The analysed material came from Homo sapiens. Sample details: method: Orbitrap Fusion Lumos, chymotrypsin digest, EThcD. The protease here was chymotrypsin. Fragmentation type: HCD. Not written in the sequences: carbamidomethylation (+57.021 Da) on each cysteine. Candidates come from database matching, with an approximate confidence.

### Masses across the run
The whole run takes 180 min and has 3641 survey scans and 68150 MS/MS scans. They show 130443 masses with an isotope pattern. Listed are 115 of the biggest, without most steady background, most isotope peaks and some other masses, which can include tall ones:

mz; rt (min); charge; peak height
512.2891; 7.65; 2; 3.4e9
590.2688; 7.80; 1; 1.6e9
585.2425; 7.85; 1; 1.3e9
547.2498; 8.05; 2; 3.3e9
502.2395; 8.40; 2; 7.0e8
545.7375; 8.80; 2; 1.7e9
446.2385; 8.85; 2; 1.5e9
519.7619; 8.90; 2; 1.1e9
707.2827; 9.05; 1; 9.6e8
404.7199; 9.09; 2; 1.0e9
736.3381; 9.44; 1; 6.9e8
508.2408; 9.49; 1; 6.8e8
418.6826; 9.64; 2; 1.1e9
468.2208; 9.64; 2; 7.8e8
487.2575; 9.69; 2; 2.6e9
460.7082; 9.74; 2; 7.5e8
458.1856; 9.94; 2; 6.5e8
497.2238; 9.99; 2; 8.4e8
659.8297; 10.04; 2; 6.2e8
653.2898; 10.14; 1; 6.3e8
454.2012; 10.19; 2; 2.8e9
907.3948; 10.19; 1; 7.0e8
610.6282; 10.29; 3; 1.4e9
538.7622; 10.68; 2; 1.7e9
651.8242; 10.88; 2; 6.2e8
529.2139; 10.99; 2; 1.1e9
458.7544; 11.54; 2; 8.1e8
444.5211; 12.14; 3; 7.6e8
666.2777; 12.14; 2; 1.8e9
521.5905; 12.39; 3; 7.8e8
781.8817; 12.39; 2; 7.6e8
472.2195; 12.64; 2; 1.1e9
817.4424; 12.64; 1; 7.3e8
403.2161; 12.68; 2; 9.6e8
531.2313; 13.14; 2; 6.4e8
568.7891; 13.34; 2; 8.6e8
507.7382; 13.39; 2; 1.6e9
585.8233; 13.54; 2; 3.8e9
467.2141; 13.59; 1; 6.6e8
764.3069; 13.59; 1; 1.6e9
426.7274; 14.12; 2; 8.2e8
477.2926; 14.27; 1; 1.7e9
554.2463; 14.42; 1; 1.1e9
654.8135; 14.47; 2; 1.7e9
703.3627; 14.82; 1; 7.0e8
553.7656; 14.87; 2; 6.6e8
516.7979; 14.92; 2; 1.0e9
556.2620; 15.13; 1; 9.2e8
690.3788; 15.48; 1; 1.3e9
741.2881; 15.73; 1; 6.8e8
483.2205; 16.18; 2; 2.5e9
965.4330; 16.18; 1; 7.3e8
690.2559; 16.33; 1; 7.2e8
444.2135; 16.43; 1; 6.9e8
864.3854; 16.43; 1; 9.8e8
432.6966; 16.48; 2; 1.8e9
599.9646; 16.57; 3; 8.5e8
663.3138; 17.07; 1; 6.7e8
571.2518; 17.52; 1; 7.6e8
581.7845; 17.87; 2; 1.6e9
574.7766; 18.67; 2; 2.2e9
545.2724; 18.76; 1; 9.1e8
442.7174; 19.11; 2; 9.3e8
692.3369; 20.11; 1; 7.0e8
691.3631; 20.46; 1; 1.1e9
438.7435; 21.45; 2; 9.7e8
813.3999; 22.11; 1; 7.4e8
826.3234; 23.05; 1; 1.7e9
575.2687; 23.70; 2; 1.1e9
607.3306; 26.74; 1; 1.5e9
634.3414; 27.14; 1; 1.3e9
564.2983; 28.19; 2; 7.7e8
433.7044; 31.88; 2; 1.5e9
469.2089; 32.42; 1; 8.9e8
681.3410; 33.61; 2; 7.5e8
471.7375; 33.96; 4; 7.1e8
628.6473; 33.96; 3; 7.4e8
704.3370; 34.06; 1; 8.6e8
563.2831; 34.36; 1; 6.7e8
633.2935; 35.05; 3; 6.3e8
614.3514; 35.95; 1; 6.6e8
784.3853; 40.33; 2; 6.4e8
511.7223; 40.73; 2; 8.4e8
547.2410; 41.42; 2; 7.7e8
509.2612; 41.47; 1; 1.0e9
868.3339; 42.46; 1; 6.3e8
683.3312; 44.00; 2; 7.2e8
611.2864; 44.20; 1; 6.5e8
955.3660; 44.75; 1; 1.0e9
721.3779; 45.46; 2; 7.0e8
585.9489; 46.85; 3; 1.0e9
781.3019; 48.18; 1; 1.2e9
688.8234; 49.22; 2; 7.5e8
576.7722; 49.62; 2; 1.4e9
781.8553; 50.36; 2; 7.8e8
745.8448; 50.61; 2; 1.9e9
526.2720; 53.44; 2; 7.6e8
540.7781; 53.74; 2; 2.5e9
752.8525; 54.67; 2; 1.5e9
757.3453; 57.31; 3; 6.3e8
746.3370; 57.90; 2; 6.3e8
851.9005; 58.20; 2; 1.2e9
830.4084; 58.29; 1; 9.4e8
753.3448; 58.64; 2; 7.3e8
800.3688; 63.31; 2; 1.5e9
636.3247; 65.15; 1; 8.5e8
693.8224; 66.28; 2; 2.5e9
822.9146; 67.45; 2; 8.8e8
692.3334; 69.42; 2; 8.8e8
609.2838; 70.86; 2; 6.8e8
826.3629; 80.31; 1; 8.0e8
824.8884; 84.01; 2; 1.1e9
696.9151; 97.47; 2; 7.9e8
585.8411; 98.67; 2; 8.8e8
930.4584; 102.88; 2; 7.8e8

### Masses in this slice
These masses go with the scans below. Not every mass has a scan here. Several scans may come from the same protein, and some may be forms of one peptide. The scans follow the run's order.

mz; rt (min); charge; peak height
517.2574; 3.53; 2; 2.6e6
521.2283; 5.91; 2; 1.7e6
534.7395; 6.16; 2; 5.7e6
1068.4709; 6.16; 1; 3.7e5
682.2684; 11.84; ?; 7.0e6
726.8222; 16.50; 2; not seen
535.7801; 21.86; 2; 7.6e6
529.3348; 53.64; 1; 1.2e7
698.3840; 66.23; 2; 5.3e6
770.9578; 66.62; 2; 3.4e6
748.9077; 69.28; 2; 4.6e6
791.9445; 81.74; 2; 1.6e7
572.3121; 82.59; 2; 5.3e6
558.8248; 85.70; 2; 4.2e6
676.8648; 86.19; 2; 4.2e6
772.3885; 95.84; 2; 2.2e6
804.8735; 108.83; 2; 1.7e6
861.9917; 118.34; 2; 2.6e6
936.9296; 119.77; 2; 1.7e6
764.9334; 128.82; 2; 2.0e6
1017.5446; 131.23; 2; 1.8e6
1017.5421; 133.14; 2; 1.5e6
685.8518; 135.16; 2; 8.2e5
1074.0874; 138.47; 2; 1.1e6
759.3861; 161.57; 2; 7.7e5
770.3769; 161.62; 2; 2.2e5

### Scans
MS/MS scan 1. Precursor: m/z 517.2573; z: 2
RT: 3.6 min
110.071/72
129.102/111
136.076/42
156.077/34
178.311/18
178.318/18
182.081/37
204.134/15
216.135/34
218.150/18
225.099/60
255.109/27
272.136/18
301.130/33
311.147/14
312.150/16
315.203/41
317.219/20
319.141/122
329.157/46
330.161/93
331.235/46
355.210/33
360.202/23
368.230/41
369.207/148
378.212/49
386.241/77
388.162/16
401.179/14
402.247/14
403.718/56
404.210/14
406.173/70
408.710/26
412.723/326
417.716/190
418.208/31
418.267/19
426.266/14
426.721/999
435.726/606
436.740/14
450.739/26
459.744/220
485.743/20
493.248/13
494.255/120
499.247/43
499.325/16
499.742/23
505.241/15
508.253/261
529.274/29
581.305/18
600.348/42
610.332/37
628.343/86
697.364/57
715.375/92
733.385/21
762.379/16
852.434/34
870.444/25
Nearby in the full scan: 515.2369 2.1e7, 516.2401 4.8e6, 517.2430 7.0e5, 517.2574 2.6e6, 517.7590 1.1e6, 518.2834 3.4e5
Shortlist:
  DREKVSHY (confidence 0.99)
Peak labels: 110.071 (immonium H), 136.076 (immonium Y), 182.081 (y1+), 225.099 (internal-SH), 255.109 (b2-NH3+), 272.136 (b2+), 301.130 (y2-H2O+), 315.203 (internal-KVS), 319.141 (y2+), 388.162 (y3-H2O+), 401.179 (b3+), 406.173 (y3+), 417.716 (b7-H2O++), 418.208 (b7-NH3++), 426.721 (b7++), 450.739 (y7-H2O++), 459.744 (y7++), 505.241 (y4+), 508.253 (parent-H2O++), 529.274 (b4+), 600.348 (a5+), 610.332 (b5-H2O+), 628.343 (b5+), 697.364 (b6-H2O+), 715.375 (b6+), 762.379 (y6+), 852.434 (b7+)

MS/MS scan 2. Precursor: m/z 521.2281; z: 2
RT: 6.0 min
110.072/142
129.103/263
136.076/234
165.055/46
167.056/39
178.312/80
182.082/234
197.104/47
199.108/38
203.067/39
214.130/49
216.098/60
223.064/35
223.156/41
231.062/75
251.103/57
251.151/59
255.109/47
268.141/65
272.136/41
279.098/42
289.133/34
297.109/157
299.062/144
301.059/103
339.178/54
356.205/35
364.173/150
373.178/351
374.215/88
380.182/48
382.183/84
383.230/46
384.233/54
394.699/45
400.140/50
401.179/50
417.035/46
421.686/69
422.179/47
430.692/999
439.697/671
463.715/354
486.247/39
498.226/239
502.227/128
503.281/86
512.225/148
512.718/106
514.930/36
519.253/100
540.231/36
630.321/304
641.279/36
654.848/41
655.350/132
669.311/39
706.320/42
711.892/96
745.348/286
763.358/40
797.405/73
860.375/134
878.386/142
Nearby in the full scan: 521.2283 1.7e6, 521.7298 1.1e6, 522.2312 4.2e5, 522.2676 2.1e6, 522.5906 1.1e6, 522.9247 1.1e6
Shortlist:
  DRETKDN(deam)Y (confidence 0.99)
Peak labels: 136.076 (immonium Y), 182.082 (y1+), 203.067 (internal-DN(deam)-CO), 231.062 (internal-DN(deam)), 255.109 (b2-NH3+), 272.136 (b2+), 279.098 (y2-H2O+), 297.109 (y2+), 364.173 (b6-H2O++), 373.178 (b6++), 401.179 (b3+), 421.686 (b7-H2O++), 422.179 (b7-NH3++), 430.692 (b7++), 463.715 (y7++), 502.227 (b4+), 512.225 (parent-H2O++), 512.718 (parent-NH3++), 540.231 (y4+), 630.321 (b5+), 641.279 (y5+), 745.348 (b6+), 860.375 (b7+)

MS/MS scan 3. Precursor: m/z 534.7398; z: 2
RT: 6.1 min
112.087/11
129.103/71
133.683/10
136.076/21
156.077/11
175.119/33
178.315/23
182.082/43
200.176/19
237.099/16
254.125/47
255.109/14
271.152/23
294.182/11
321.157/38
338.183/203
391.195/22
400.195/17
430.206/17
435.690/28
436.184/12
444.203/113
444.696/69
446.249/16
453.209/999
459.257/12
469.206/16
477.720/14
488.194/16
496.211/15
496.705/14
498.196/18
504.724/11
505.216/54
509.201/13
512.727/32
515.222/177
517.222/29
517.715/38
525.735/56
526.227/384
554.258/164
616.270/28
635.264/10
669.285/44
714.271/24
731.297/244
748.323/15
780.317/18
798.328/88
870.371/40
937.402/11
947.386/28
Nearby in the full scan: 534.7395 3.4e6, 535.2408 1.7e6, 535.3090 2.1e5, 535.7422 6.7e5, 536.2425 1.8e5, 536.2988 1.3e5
Shortlist:
  NREDTDRY (confidence 0.98)
Peak labels: 112.087 (immonium R-NH3), 136.076 (immonium Y), 182.082 (y1+), 254.125 (b2-NH3+), 271.152 (b2+), 321.157 (y2-NH3+), 338.183 (y2+), 400.195 (b3+), 435.690 (b7-NH3++), 436.184 (y3-NH3+), 444.203 (b7++), 453.209 (y3+), 469.206 (y7-NH3++), 477.720 (y7++), 498.196 (b4-NH3+), 515.222 (b4+), 525.735 (parent-H2O++), 526.227 (parent-NH3++), 554.258 (y4+), 616.270 (b5+), 669.285 (y5+), 714.271 (b6-NH3+), 731.297 (b6+), 780.317 (y6-H2O+), 798.328 (y6+), 870.371 (b7-NH3+), 937.402 (y7-NH3+)

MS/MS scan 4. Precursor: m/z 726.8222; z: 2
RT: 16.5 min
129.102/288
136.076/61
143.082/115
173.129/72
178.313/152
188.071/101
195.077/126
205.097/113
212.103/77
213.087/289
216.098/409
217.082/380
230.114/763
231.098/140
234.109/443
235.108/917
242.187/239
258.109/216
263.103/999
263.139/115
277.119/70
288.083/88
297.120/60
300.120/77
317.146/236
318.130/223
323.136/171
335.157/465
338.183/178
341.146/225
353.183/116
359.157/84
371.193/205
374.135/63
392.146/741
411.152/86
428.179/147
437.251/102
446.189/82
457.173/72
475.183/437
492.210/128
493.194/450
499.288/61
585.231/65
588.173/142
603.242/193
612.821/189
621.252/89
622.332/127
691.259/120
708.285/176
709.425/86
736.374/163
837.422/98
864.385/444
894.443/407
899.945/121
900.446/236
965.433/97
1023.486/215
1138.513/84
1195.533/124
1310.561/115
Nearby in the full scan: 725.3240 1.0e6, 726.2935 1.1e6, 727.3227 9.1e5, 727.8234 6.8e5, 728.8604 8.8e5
Shortlist:
  AADGDEGTNGQVRY (confidence 0.99)
Peak labels: 136.076 (immonium Y), 143.082 (b2+), 230.114 (a3+), 258.109 (b3+), 288.083 (internal-DGD), 297.120 (b4-H2O+), 338.183 (y2+), 437.251 (y3+), 622.332 (y5+), 736.374 (y6+), 837.422 (y7+), 894.443 (y8+), 1023.486 (y9+), 1138.513 (y10+), 1195.533 (y11+), 1310.561 (y12+)

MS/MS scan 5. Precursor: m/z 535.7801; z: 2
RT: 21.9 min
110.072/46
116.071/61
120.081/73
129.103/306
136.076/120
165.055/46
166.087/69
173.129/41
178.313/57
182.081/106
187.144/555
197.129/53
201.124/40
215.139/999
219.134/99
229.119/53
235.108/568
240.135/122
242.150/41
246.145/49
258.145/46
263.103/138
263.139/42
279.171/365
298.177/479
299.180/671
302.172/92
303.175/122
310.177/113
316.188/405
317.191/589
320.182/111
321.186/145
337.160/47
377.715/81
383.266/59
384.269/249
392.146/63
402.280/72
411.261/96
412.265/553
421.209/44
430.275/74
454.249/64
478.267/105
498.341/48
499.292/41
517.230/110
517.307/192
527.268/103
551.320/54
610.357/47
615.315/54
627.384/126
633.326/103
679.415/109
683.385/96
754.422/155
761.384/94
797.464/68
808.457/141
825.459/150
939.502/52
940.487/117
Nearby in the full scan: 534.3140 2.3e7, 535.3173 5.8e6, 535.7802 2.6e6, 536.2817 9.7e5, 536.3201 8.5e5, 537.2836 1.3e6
Shortlist:
  DFEKIQKY (confidence 0.99)
Peak labels: 120.081 (immonium F), 136.076 (immonium Y), 182.081 (y1+), 235.108 (a2+), 263.103 (b2+), 310.177 (y2+), 392.146 (b3+), 421.209 (y3-NH3+), 478.267 (y7++), 527.268 (parent-NH3++), 551.320 (y4+), 615.315 (b5-H2O+), 633.326 (b5+), 679.415 (y5+), 761.384 (b6+), 808.457 (y6+)

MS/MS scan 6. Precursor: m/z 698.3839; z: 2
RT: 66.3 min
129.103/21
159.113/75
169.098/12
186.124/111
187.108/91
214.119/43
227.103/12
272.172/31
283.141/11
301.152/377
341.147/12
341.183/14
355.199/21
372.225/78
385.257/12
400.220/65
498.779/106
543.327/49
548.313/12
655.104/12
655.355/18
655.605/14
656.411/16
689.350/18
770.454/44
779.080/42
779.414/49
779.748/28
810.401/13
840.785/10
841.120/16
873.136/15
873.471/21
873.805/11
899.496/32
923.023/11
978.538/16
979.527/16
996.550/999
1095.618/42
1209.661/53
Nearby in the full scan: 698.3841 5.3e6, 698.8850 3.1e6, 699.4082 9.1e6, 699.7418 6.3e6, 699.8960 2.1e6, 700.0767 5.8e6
Shortlist:
  SVNVPENLGTLPR (confidence 0.99)
Peak labels: 159.113 (a2+), 169.098 (b2-H2O+), 186.124 (internal-VN-CO), 187.108 (b2+), 214.119 (internal-VN), 227.103 (internal-PE), 272.172 (y2+), 283.141 (b3-H2O+), 301.152 (b3+), 341.147 (internal-PEN), 372.225 (a4+), 385.257 (y3+), 400.220 (b4+), 498.779 (y9++), 543.327 (y5+), 548.313 (y10++), 656.411 (y6+), 770.454 (y7+), 899.496 (y8+), 978.538 (y9-H2O+), 979.527 (y9-NH3+), 996.550 (y9+), 1095.618 (y10+), 1209.661 (y11+)

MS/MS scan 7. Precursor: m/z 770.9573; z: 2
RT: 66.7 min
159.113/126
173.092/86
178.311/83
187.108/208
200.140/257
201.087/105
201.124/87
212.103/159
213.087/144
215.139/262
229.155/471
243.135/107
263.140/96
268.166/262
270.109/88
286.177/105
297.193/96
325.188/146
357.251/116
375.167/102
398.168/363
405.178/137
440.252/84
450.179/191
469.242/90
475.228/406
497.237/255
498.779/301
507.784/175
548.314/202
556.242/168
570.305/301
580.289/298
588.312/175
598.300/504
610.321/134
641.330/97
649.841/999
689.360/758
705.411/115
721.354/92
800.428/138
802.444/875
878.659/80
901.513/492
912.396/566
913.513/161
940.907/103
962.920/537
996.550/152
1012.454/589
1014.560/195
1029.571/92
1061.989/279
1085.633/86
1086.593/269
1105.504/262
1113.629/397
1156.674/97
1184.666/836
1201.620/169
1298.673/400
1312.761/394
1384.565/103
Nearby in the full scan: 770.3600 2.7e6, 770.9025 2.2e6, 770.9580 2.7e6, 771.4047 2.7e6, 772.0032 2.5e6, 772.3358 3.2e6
Shortlist:
  RIDSVTGAITVAKPL (confidence 0.99)
Peak labels: 229.155 (y2+), 268.166 (internal-AIT-H2O), 286.177 (internal-AIT), 297.193 (internal-AKP), 357.251 (y3+), 498.779 (b10-H2O++), 507.784 (b10++), 548.314 (b11-H2O++), 705.411 (b14++), 800.428 (b8+), 913.513 (b9+), 996.550 (b10-H2O+), 1014.560 (b10+), 1085.633 (a11+), 1113.629 (b11+), 1156.674 (a12+), 1184.666 (b12+), 1312.761 (b13+)

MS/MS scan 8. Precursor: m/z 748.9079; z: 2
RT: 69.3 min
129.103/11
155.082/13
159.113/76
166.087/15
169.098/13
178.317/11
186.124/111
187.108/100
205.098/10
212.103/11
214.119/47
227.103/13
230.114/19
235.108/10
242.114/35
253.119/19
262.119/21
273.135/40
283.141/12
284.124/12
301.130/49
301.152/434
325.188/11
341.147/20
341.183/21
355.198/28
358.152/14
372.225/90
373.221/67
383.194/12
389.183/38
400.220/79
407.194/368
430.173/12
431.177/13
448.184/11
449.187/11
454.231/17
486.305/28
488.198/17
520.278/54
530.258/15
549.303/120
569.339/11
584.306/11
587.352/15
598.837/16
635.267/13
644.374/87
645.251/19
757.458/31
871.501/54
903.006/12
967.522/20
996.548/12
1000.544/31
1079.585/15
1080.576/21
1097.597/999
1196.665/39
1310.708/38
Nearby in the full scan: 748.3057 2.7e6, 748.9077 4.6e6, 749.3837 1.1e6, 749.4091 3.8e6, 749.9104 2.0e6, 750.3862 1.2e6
Relative to scan 6, this peptide measures about 101.05 Da heavier. Shared peaks include scan 6's b2+, b3+ and b4+. Moved by the same mass: scan 6's y2+ to 373.221 (y3+ here), y3+ to 486.305 (y4+ here), y5+ to 644.374 (y6+ here), y6+ to 757.458 (y7+ here), y7+ to 871.501 (y8+ here).
Shortlist:
  SVNVPENLGTLPRT (confidence 0.99)
Peak labels: 159.113 (a2+), 169.098 (b2-H2O+), 186.124 (internal-VN-CO), 187.108 (b2+), 214.119 (internal-VN), 227.103 (internal-PE), 283.141 (b3-H2O+), 284.124 (b3-NH3+), 301.152 (b3+), 341.147 (internal-PEN), 372.225 (a4+), 373.221 (y3+), 383.194 (b4-NH3+), 400.220 (b4+), 454.231 (internal-PENL), 486.305 (y4+), 549.303 (y10++), 569.339 (y5-H2O+), 587.352 (y5+), 598.837 (y11++), 644.374 (y6+), 757.458 (y7+), 871.501 (y8+), 1000.544 (y9+), 1079.585 (y10-H2O+), 1080.576 (y10-NH3+), 1097.597 (y10+), 1196.665 (y11+), 1310.708 (y12+)

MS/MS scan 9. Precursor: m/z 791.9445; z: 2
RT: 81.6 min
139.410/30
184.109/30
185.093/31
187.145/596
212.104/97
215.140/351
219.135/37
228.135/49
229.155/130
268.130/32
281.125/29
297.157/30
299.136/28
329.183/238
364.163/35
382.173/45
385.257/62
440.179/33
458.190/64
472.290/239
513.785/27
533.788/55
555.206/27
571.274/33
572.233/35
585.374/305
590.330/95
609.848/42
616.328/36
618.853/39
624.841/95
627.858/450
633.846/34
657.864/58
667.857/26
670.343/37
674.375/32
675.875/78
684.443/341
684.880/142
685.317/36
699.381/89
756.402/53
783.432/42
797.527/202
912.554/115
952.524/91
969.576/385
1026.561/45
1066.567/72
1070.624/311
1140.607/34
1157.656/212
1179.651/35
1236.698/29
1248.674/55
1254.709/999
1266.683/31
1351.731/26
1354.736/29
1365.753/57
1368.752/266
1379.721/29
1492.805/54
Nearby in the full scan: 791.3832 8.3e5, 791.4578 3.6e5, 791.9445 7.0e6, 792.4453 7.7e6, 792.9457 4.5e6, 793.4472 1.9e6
Shortlist:
  TINPSTGDIVISRPL (confidence 0.99)
Peak labels: 184.109 (internal-NP-CO), 185.093 (internal-PS), 187.145 (a2+), 212.104 (internal-NP), 215.140 (b2+), 228.135 (internal-IN), 229.155 (y2+), 281.125 (internal-NPS-H2O), 299.136 (internal-NPS), 329.183 (b3+), 385.257 (y3+), 458.190 (internal-PSTGD), 472.290 (y4+), 571.274 (internal-PSTGDI), 585.374 (y5+), 618.853 (y12-H2O++), 627.858 (y12++), 675.875 (y13-H2O++), 684.443 (y6+), 684.880 (y13++), 783.432 (parent-NH3++), 797.527 (y7+), 912.554 (y8+), 969.576 (y9+), 1070.624 (y10+), 1157.656 (y11+), 1236.698 (y12-H2O+), 1254.709 (y12+), 1351.731 (y13-NH3+), 1354.736 (b13+), 1368.752 (y13+)

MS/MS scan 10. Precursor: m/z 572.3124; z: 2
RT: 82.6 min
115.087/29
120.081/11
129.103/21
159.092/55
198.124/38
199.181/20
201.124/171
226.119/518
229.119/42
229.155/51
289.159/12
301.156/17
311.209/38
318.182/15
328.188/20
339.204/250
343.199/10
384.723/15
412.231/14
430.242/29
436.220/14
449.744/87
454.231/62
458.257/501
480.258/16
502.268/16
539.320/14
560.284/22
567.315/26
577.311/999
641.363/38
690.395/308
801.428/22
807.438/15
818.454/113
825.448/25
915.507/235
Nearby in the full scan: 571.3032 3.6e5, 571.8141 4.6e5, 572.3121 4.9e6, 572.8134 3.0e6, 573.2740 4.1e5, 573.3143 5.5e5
Shortlist:
  DLPQIPASRF (confidence 0.99)
Peak labels: 120.081 (immonium F), 198.124 (internal-PQ-CO), 201.124 (a2+), 226.119 (internal-PQ), 229.119 (b2+), 289.159 (y5++), 339.204 (internal-LPQ), 412.231 (internal-PASR), 436.220 (b4-H2O+), 449.744 (y8-NH3++), 454.231 (b4+), 458.257 (y8++), 480.258 (y4+), 539.320 (a5+), 560.284 (y5-NH3+), 567.315 (b5+), 577.311 (y5+), 690.395 (y6+), 801.428 (y7-NH3+), 818.454 (y7+), 915.507 (y8+)

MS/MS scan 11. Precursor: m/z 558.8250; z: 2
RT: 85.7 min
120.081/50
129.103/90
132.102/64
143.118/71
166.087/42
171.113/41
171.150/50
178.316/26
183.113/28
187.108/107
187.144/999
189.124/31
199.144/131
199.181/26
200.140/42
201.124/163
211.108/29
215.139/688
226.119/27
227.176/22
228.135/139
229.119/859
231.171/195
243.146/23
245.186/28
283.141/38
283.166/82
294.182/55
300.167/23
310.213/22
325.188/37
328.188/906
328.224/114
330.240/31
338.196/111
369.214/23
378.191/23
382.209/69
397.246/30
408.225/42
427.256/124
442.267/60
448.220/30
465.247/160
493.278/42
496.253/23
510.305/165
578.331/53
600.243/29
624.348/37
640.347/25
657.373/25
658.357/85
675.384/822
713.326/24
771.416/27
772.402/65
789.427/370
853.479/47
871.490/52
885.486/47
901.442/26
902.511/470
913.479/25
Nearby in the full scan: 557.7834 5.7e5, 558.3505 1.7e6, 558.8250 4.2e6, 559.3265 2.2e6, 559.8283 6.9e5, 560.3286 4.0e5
Shortlist:
  TLLNPLGNKF (confidence 0.99)
Peak labels: 120.081 (immonium F), 143.118 (internal-LG-CO), 166.087 (y1+), 171.113 (internal-LG), 187.144 (a2+), 199.181 (internal-LL-CO), 200.140 (internal-LN-CO), 215.139 (b2+), 227.176 (internal-LL), 228.135 (internal-LN), 243.146 (internal-NK), 294.182 (y2+), 300.167 (internal-GNK), 310.213 (b3-H2O+), 325.188 (internal-LNP), 328.224 (b3+), 338.196 (y6++), 382.209 (internal-NPLG), 408.225 (y3+), 442.267 (b4+), 448.220 (y4-NH3+), 465.247 (y4+), 510.305 (internal-PLGNK), 578.331 (y5+), 658.357 (y6-NH3+), 675.384 (y6+), 772.402 (y7-NH3+), 789.427 (y7+), 885.486 (y8-NH3+), 902.511 (y8+)

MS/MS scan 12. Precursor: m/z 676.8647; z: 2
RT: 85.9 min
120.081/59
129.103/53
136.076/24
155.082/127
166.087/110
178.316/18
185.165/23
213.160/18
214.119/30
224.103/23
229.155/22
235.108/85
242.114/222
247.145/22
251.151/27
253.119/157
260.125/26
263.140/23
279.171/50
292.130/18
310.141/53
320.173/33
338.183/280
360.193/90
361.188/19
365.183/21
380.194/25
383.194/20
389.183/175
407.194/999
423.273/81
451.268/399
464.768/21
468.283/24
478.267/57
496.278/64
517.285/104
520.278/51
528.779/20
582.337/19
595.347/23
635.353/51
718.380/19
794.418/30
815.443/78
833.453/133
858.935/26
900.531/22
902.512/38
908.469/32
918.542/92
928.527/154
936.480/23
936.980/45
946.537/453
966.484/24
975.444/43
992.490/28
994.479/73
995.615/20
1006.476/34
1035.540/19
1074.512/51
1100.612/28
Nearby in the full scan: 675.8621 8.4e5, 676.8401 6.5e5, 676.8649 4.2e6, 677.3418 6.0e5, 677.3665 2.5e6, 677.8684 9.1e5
Shortlist:
  VTHIPSPTLPGSF (confidence 0.99)
Peak labels: 120.081 (immonium F), 155.082 (internal-PG), 166.087 (y1+), 224.103 (internal-PGS-H2O), 235.108 (y2-H2O+), 242.114 (internal-PGS), 251.151 (internal-HI), 253.119 (y2+), 292.130 (y3-H2O+), 310.141 (y3+), 320.173 (b3-H2O+), 338.183 (b3+), 383.194 (internal-PSPT), 389.183 (y4-H2O+), 407.194 (y4+), 423.273 (a4+), 451.268 (b4+), 464.768 (b9-H2O++), 496.278 (internal-PSPTL), 520.278 (y5+), 635.353 (b6+), 718.380 (y7+), 815.443 (b8-H2O+), 833.453 (b8+), 918.542 (a9+), 928.527 (b9-H2O+), 946.537 (b9+), 1100.612 (b11+)

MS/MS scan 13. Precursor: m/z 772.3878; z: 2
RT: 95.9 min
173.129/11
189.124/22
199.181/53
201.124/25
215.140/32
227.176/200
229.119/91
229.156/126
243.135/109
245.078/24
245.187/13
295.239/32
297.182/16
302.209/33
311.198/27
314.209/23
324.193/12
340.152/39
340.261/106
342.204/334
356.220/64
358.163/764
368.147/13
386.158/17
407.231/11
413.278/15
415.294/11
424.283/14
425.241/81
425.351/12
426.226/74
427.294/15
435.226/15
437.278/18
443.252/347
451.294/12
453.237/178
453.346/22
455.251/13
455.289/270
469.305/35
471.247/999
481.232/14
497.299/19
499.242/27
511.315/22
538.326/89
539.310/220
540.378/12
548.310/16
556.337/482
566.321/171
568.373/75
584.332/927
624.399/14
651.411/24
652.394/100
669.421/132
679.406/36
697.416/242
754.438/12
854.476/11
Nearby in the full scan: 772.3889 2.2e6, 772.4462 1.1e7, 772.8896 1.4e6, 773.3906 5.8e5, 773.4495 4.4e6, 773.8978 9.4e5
Shortlist:
  TLVVVCSDAGSPEPL (confidence 0.65)
Peak labels: 215.140 (b2+), 229.156 (y2+), 314.209 (b3+), 413.278 (b4+), 455.251 (y4+)

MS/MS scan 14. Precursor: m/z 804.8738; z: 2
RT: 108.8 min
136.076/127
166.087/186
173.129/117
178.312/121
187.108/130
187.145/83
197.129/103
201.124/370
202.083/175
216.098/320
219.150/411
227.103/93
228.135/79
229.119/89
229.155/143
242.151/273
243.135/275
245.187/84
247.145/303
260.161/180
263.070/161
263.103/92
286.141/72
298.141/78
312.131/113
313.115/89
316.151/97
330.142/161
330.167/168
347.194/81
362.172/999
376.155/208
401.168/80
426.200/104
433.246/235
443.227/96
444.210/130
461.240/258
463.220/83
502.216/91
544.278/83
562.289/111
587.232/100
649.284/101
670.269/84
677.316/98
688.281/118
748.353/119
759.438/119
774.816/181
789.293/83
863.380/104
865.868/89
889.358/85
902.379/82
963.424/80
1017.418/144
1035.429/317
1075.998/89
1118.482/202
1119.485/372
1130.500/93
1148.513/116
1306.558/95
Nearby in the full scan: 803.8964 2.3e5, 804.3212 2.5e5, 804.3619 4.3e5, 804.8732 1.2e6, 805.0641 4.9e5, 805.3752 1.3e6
Shortlist:
  VFN(deam)VTDADDGINSQL (confidence 0.99)
Peak labels: 173.129 (internal-VT-CO), 201.124 (internal-VT), 202.083 (internal-NS), 216.098 (internal-SQ), 219.150 (a2+), 228.135 (internal-IN), 242.151 (y2-H2O+), 243.135 (y2-NH3+), 247.145 (b2+), 260.161 (y2+), 263.103 (internal-FN(deam)), 286.141 (internal-DGI), 298.141 (internal-N(deam)VT-H2O), 312.131 (internal-NSQ-H2O), 316.151 (internal-N(deam)VT), 330.142 (internal-NSQ), 330.167 (y3-NH3+), 347.194 (y3+), 362.172 (b3+), 401.168 (internal-DDGI), 433.246 (a4+), 443.227 (b4-H2O+), 444.210 (b4-NH3+), 461.240 (b4+), 463.220 (internal-FN(deam)VT), 544.278 (b5-H2O+), 562.289 (b5+), 677.316 (b6+), 748.353 (b7+), 863.380 (b8+), 1017.418 (b10-H2O+), 1035.429 (b10+), 1130.500 (b11-H2O+), 1148.513 (b11+)

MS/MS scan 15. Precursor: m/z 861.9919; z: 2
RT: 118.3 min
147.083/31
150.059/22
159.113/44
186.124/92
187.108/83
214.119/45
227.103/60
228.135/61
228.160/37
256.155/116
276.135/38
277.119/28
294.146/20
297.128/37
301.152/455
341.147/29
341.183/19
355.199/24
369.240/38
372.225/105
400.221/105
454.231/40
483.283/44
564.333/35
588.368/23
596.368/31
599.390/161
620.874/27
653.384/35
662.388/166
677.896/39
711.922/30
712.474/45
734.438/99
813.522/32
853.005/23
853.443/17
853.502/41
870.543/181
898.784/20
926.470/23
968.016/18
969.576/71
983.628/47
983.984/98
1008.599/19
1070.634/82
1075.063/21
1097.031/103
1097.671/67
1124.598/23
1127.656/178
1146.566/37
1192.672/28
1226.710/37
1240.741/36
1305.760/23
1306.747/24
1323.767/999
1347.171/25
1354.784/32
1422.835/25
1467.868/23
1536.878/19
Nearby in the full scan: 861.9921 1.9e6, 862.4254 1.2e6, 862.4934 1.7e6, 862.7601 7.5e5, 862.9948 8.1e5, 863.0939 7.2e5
Compared with scan 8, this peptide measures about 226.17 Da heavier. Shared peaks include scan 8's b2+, b3+ and b4+. Moved by the same mass: scan 8's y3+ to 599.390 (y5+ here), y4+ to 712.474 (y6+ here), y5+ to 813.522 (y7+ here), y6+ to 870.543 (y8+ here), y7+ to 983.628 (y9+ here).
Shortlist:
  SVNVPENLGTLPRTIL (confidence 0.99)
Peak labels: 159.113 (a2+), 186.124 (internal-VN-CO), 187.108 (b2+), 214.119 (internal-VN), 227.103 (internal-PE), 228.135 (internal-NL), 301.152 (b3+), 341.147 (internal-PEN), 372.225 (a4+), 400.221 (b4+), 454.231 (internal-PENL), 599.390 (y5+), 653.384 (y12-H2O++), 662.388 (y12++), 711.922 (y13++), 712.474 (y6+), 813.522 (y7+), 853.443 (b8+), 870.543 (y8+), 983.628 (y9+), 1097.671 (y10+), 1124.598 (b11+), 1226.710 (y11+), 1305.760 (y12-H2O+), 1306.747 (y12-NH3+), 1323.767 (y12+), 1422.835 (y13+), 1536.878 (y14+)

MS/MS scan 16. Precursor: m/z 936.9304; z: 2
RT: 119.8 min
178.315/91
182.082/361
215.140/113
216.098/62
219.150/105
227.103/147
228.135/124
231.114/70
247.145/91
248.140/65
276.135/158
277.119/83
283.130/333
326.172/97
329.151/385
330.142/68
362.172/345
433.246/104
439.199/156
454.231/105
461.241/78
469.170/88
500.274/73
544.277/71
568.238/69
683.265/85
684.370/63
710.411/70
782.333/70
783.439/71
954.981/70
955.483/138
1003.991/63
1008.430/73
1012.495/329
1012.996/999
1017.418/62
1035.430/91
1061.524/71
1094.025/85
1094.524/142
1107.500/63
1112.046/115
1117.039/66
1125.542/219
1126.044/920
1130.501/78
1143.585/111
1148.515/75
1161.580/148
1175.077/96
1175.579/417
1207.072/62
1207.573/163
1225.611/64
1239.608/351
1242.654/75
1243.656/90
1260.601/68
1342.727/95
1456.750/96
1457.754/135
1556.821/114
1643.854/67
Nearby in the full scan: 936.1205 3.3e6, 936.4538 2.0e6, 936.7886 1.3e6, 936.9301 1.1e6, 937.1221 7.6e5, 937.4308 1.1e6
Against scan 14, the neutral mass is about 264.11 Da heavier. Shared peaks include scan 14's b2+, b3+, b4+, b10+ and b11+.
Shortlist:
  VFN(deam)VTDADDGINSQLTY (confidence 0.90)
Peak labels: 182.082 (y1+), 219.150 (a2+), 247.145 (b2+), 283.130 (y2+), 362.172 (b3+), 433.246 (a4+), 461.241 (b4+), 544.277 (b5-H2O+), 1017.418 (b10-H2O+), 1035.430 (b10+), 1107.500 (y10-H2O+), 1130.501 (b11-H2O+), 1148.515 (b11+)

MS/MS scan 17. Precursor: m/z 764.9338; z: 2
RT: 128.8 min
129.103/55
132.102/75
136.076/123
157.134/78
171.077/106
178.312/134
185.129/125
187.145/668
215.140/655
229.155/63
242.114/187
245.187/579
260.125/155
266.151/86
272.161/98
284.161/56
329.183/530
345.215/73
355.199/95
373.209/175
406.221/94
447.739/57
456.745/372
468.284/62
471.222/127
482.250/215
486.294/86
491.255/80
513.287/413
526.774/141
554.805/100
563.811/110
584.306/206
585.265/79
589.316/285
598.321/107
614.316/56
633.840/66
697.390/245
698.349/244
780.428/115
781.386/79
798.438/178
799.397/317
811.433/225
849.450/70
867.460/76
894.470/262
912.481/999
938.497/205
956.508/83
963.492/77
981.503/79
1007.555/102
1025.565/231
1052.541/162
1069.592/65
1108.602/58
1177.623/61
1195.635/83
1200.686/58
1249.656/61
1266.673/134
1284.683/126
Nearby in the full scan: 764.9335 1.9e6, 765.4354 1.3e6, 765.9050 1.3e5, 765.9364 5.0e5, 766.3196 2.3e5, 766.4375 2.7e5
Shortlist:
  TINPSTGQIITSALL (confidence 0.99)
Peak labels: 132.102 (y1+), 157.134 (internal-AL-CO), 185.129 (internal-AL), 187.145 (a2+), 215.140 (b2+), 242.114 (internal-TSA-H2O), 245.187 (y2+), 260.125 (internal-TSA), 272.161 (internal-SAL), 329.183 (b3+), 373.209 (internal-ITSA), 471.222 (internal-PSTGQ), 486.294 (y5-H2O+), 584.306 (internal-PSTGQI), 614.316 (b6+), 781.386 (b8-H2O+), 799.397 (b8+), 894.470 (b9-H2O+), 912.481 (b9+), 1007.555 (b10-H2O+), 1025.565 (b10+), 1108.602 (b11-H2O+), 1195.635 (b12-H2O+), 1200.686 (y12+), 1266.673 (b13-H2O+), 1284.683 (b13+)

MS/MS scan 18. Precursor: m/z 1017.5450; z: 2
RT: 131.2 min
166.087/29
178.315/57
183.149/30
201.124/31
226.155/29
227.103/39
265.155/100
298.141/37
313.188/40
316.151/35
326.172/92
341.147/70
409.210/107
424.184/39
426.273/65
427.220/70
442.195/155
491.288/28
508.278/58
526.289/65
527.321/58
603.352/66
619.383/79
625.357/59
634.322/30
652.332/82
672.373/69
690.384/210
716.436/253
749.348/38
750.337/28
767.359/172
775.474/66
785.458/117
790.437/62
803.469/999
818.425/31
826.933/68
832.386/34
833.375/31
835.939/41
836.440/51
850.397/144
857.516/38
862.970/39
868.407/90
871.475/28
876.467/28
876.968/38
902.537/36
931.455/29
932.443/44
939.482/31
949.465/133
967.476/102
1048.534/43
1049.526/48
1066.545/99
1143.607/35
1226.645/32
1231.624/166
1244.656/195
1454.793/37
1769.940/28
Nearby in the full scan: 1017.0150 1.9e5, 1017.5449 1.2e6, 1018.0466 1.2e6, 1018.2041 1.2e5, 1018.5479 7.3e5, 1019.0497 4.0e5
Shortlist:
  SPKLTYIPENTPIDTVVF (confidence 0.99)
Peak labels: 166.087 (y1+), 201.124 (internal-TV), 226.155 (internal-PK), 227.103 (internal-PE), 265.155 (y2+), 298.141 (internal-DTV-H2O), 313.188 (b3+), 316.151 (internal-DTV), 326.172 (internal-PID), 341.147 (internal-PEN), 426.273 (b4+), 427.220 (internal-TPID), 442.195 (internal-PENT), 491.288 (internal-LTYI), 526.289 (internal-PIDTV), 527.321 (b5+), 603.352 (internal-PKLTY), 625.357 (internal-PIDTVV), 652.332 (internal-PENTPI), 672.373 (b6-H2O+), 690.384 (b6+), 716.436 (internal-PKLTYI), 775.474 (a7+), 785.458 (b7-H2O+), 790.437 (y7+), 803.469 (b7+), 826.933 (b15-H2O++), 835.939 (b15++), 836.440 (b15++ 13C), 876.467 (b16-H2O++), 876.968 (b16-H2O++ 13C), 1143.607 (b10+), 1226.645 (b11-H2O+), 1231.624 (y11+), 1244.656 (b11+), 1454.793 (b13+), 1769.940 (b16+)

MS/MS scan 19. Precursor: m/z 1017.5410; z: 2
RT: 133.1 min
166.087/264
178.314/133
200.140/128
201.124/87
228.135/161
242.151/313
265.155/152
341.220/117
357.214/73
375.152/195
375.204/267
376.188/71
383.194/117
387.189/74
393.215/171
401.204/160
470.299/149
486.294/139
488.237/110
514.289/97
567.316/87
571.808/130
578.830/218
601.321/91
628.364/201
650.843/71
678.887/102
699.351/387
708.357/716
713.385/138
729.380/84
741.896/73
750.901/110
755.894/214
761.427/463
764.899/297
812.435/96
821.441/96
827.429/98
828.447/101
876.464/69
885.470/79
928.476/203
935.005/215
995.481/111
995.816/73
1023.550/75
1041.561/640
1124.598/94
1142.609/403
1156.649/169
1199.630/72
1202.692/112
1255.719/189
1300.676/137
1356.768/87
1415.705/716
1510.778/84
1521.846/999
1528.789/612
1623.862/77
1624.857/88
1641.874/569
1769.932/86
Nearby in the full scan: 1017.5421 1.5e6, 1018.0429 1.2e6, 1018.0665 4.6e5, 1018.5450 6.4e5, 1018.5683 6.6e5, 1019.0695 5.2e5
Shortlist:
  KVEINENTLTGTDIIQVF (confidence 0.99)
Peak labels: 166.087 (y1+), 200.140 (internal-IN-CO), 228.135 (internal-IN), 242.151 (internal-IQ), 265.155 (y2+), 341.220 (internal-IQV), 357.214 (b3+), 375.152 (internal-TGTD), 375.204 (y3-H2O+), 376.188 (y3-NH3+), 387.189 (internal-GTDI), 393.215 (y3+), 470.299 (b4+), 567.316 (b5-NH3+), 571.808 (b10++), 650.843 (b12++), 699.351 (b13-H2O++), 708.357 (b13++), 713.385 (b6+), 755.894 (b14-H2O++), 764.899 (b14++), 812.435 (b15-H2O++), 821.441 (b15++), 827.429 (b7+), 876.464 (b16-H2O++), 885.470 (b16++), 928.476 (b8+), 935.005 (b17++), 1023.550 (b9-H2O+), 1041.561 (b9+), 1124.598 (b10-H2O+), 1142.609 (b10+), 1199.630 (b11+), 1300.676 (b12+), 1415.705 (b13+), 1510.778 (b14-H2O+), 1528.789 (b14+), 1623.862 (b15-H2O+), 1624.857 (b15-NH3+), 1641.874 (b15+), 1769.932 (b16+)

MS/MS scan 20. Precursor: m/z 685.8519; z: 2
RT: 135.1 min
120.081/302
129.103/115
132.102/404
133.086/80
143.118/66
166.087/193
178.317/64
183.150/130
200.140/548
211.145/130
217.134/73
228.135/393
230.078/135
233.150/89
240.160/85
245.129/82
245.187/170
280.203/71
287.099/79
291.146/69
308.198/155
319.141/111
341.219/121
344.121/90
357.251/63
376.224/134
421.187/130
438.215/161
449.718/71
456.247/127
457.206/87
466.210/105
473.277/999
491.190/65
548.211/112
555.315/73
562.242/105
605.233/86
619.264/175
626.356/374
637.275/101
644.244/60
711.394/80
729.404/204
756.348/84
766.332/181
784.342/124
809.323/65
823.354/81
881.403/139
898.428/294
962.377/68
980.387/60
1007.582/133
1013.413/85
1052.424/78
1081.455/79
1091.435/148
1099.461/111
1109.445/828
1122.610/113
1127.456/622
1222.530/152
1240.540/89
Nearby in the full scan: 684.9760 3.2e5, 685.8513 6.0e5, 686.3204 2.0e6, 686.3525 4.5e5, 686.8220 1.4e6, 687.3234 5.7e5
Shortlist:
  NILDVNDNPPIF (confidence 0.99)
Peak labels: 120.081 (immonium F), 166.087 (y1+), 200.140 (a2+), 228.135 (b2+), 308.198 (internal-PPI), 341.219 (b3+), 344.121 (internal-NDN), 376.224 (y3+), 456.247 (b4+), 473.277 (y4+), 555.315 (b5+), 881.403 (b8-NH3+), 898.428 (b8+)

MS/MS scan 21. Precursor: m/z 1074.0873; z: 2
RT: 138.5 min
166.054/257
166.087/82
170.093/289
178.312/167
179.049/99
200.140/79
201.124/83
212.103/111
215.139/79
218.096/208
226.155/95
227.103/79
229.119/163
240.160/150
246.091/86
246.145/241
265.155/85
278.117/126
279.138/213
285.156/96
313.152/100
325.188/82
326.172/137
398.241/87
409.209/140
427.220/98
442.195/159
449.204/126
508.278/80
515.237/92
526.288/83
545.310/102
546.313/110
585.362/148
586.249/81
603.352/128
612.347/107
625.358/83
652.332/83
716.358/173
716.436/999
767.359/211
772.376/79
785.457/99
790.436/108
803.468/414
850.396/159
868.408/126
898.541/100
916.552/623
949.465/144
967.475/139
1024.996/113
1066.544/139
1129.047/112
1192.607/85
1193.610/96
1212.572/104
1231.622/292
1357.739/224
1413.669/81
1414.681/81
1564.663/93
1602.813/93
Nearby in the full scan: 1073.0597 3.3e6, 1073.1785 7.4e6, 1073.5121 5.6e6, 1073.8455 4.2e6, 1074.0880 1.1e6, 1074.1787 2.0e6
Relative to scan 18, this peptide measures about 113.08 Da heavier. Recurring here: scan 18's y1+, y2+, y7+ and y11+. Shifted by that mass: scan 18's b6+ to 803.468 (b7+ here), b7+ to 916.552 (b8+ here), b11+ to 1357.739 (b12+ here).
Shortlist:
  LSPKLTYIPENTPIDTVVF (confidence 0.90)
Peak labels: 166.087 (y1+), 201.124 (b2+), 265.155 (y2+), 313.152 (internal-NTP), 326.172 (internal-PID), 427.220 (internal-TPID), 442.195 (internal-PENT), 526.288 (internal-PIDTV), 603.352 (internal-PKLTY), 625.358 (internal-PIDTVV), 652.332 (internal-PENTPI), 716.436 (internal-PKLTYI), 785.457 (b7-H2O+), 790.436 (y7+), 803.468 (b7+), 898.541 (b8-H2O+), 916.552 (b8+), 1231.622 (y11+), 1357.739 (b12+)

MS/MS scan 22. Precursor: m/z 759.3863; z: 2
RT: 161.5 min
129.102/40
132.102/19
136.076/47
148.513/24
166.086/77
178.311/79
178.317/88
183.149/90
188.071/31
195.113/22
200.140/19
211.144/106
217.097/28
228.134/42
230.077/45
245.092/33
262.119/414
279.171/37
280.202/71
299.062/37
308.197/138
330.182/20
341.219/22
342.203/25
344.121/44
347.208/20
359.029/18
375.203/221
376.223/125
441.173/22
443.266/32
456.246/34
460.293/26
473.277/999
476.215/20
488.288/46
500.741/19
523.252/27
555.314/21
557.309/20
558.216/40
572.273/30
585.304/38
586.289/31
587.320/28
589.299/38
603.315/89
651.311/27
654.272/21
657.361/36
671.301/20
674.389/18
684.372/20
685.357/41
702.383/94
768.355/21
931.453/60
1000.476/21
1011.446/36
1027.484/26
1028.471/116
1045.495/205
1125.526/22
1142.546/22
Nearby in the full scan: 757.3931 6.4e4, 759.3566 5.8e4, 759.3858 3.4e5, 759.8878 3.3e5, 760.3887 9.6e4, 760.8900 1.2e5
Against scan 20, the neutral mass is about 147.07 Da heavier. The peaks in common include that scan's y1+, y3+ and y4+. Shifted by that mass: that scan's b2+ to 375.203 (b3+ here), b3+ to 488.288 (b4+ here), b4+ to 603.315 (b5+ here), b5+ to 702.383 (b6+ here), b8+ to 1045.495 (b9+ here).
Shortlist:
  FNILDVNDNPPIF (confidence 0.99)
Peak labels: 166.086 (y1+), 183.149 (internal-PI-CO), 195.113 (internal-PP), 200.140 (internal-NI-CO), 211.144 (internal-PI), 228.134 (internal-NI), 230.077 (internal-ND), 245.092 (b2-NH3+), 262.119 (b2+), 279.171 (y2+), 308.197 (internal-PPI), 341.219 (internal-NIL), 342.203 (internal-ILD), 344.121 (internal-NDN), 347.208 (a3+), 375.203 (b3+), 376.223 (y3+), 441.173 (internal-NDNP), 456.246 (internal-NILD), 460.293 (a4+), 473.277 (y4+), 488.288 (b4+), 585.304 (b5-H2O+), 586.289 (b5-NH3+), 587.320 (y5+), 603.315 (b5+), 674.389 (a6+), 684.372 (b6-H2O+), 685.357 (b6-NH3+), 702.383 (b6+), 931.453 (b8+), 1027.484 (b9-H2O+), 1028.471 (b9-NH3+), 1045.495 (b9+), 1125.526 (b10-NH3+), 1142.546 (b10+)

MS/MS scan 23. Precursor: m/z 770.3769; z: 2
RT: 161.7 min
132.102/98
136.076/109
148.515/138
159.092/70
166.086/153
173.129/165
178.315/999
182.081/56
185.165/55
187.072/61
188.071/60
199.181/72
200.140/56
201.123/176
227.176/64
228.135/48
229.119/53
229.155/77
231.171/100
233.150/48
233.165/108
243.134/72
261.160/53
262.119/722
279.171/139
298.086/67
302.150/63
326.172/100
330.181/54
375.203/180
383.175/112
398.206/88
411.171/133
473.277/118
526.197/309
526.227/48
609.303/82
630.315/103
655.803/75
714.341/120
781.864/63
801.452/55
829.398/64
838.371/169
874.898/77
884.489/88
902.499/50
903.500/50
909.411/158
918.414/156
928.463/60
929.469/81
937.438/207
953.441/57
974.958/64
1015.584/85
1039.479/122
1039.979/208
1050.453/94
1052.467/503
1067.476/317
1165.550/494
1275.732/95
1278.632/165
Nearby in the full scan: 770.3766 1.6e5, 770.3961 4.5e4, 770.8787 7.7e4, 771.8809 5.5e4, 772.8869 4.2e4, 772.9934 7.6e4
Compared with scan 22, this peptide measures about 21.98 Da heavier. The peaks in common include scan 22's b2+, b3+, y1+, y2+ and y4+. Shifted by that mass: that scan's b8+ to 953.441, b9+ to 1067.476.
Shortlist:
  FNILDVNDNPPIF, carrying a sodium ion in place of a proton (+21.982 Da) at an undetermined site (confidence 0.90)
Peak labels: 166.086 (y1+), 261.160 (y2-H2O+), 262.119 (b2+), 279.171 (y2+), 375.203 (b3+), 473.277 (y4+), 838.371 (y7+), 937.438 (y8+), 953.441 (b8+), 1039.479 (a9+), 1050.453 (b9-NH3+), 1052.467 (y9+), 1067.476 (b9+), 1165.550 (y10+), 1278.632 (y11+)

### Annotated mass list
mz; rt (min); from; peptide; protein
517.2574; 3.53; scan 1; DREKVSHY; FAT4
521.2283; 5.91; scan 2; DRETKDN(deam)Y; FAT4
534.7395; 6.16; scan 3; NREDTDRY; FAT4
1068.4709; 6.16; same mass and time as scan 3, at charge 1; NREDTDRY; FAT4
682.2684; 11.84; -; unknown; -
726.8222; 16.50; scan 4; AADGDEGTNGQVRY; FAT4
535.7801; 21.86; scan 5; DFEKIQKY; FAT4
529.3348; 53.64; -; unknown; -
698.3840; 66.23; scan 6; SVNVPENLGTLPR; FAT4
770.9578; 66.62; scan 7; RIDSVTGAITVAKPL; FAT4
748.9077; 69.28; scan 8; SVNVPENLGTLPRT; FAT4
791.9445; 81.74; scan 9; TINPSTGDIVISRPL; FAT4
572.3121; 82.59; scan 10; DLPQIPASRF; FAT4
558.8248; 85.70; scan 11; TLLNPLGNKF; FAT4
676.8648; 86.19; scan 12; VTHIPSPTLPGSF; FAT4
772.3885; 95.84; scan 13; TLVVVCSDAGSPEPL (uncertain); FAT4, if the peptide is right
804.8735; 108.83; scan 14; VFN(deam)VTDADDGINSQL; FAT4
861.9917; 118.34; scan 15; SVNVPENLGTLPRTIL; FAT4
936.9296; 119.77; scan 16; VFN(deam)VTDADDGINSQLTY; FAT4
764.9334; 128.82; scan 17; TINPSTGQIITSALL; FAT4
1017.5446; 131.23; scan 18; SPKLTYIPENTPIDTVVF; FAT4
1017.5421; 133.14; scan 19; KVEINENTLTGTDIIQVF; FAT4
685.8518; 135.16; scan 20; NILDVNDNPPIF; FAT4
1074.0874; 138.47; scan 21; LSPKLTYIPENTPIDTVVF; FAT4
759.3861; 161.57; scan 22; FNILDVNDNPPIF; FAT4
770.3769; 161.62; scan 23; FNILDVNDNPPIF and a sodium ion in place of a proton (+21.982 Da), position not fixed by the fragments; FAT4

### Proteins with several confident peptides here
- Scans 1, 2, 3, 4, 5, 6, 7, 8, 9, 10, 11, 12, 14, 15, 16, 17, 18, 19, 20, 21, 22 and 23: 21 peptides of Protocadherin Fat 4 (FAT4, Q6V0I7). These scans cover residues 1932-1944, 1965-1981, 2022-2031, 2052-2070, 2088-2097, 2160-2191, 2203-2217, 2265-2280, 2409-2431, 2472-2484, 2628-2635, 2732-2739 and 2819-2841 of its 4981 residues. Scan 13 may belong here too.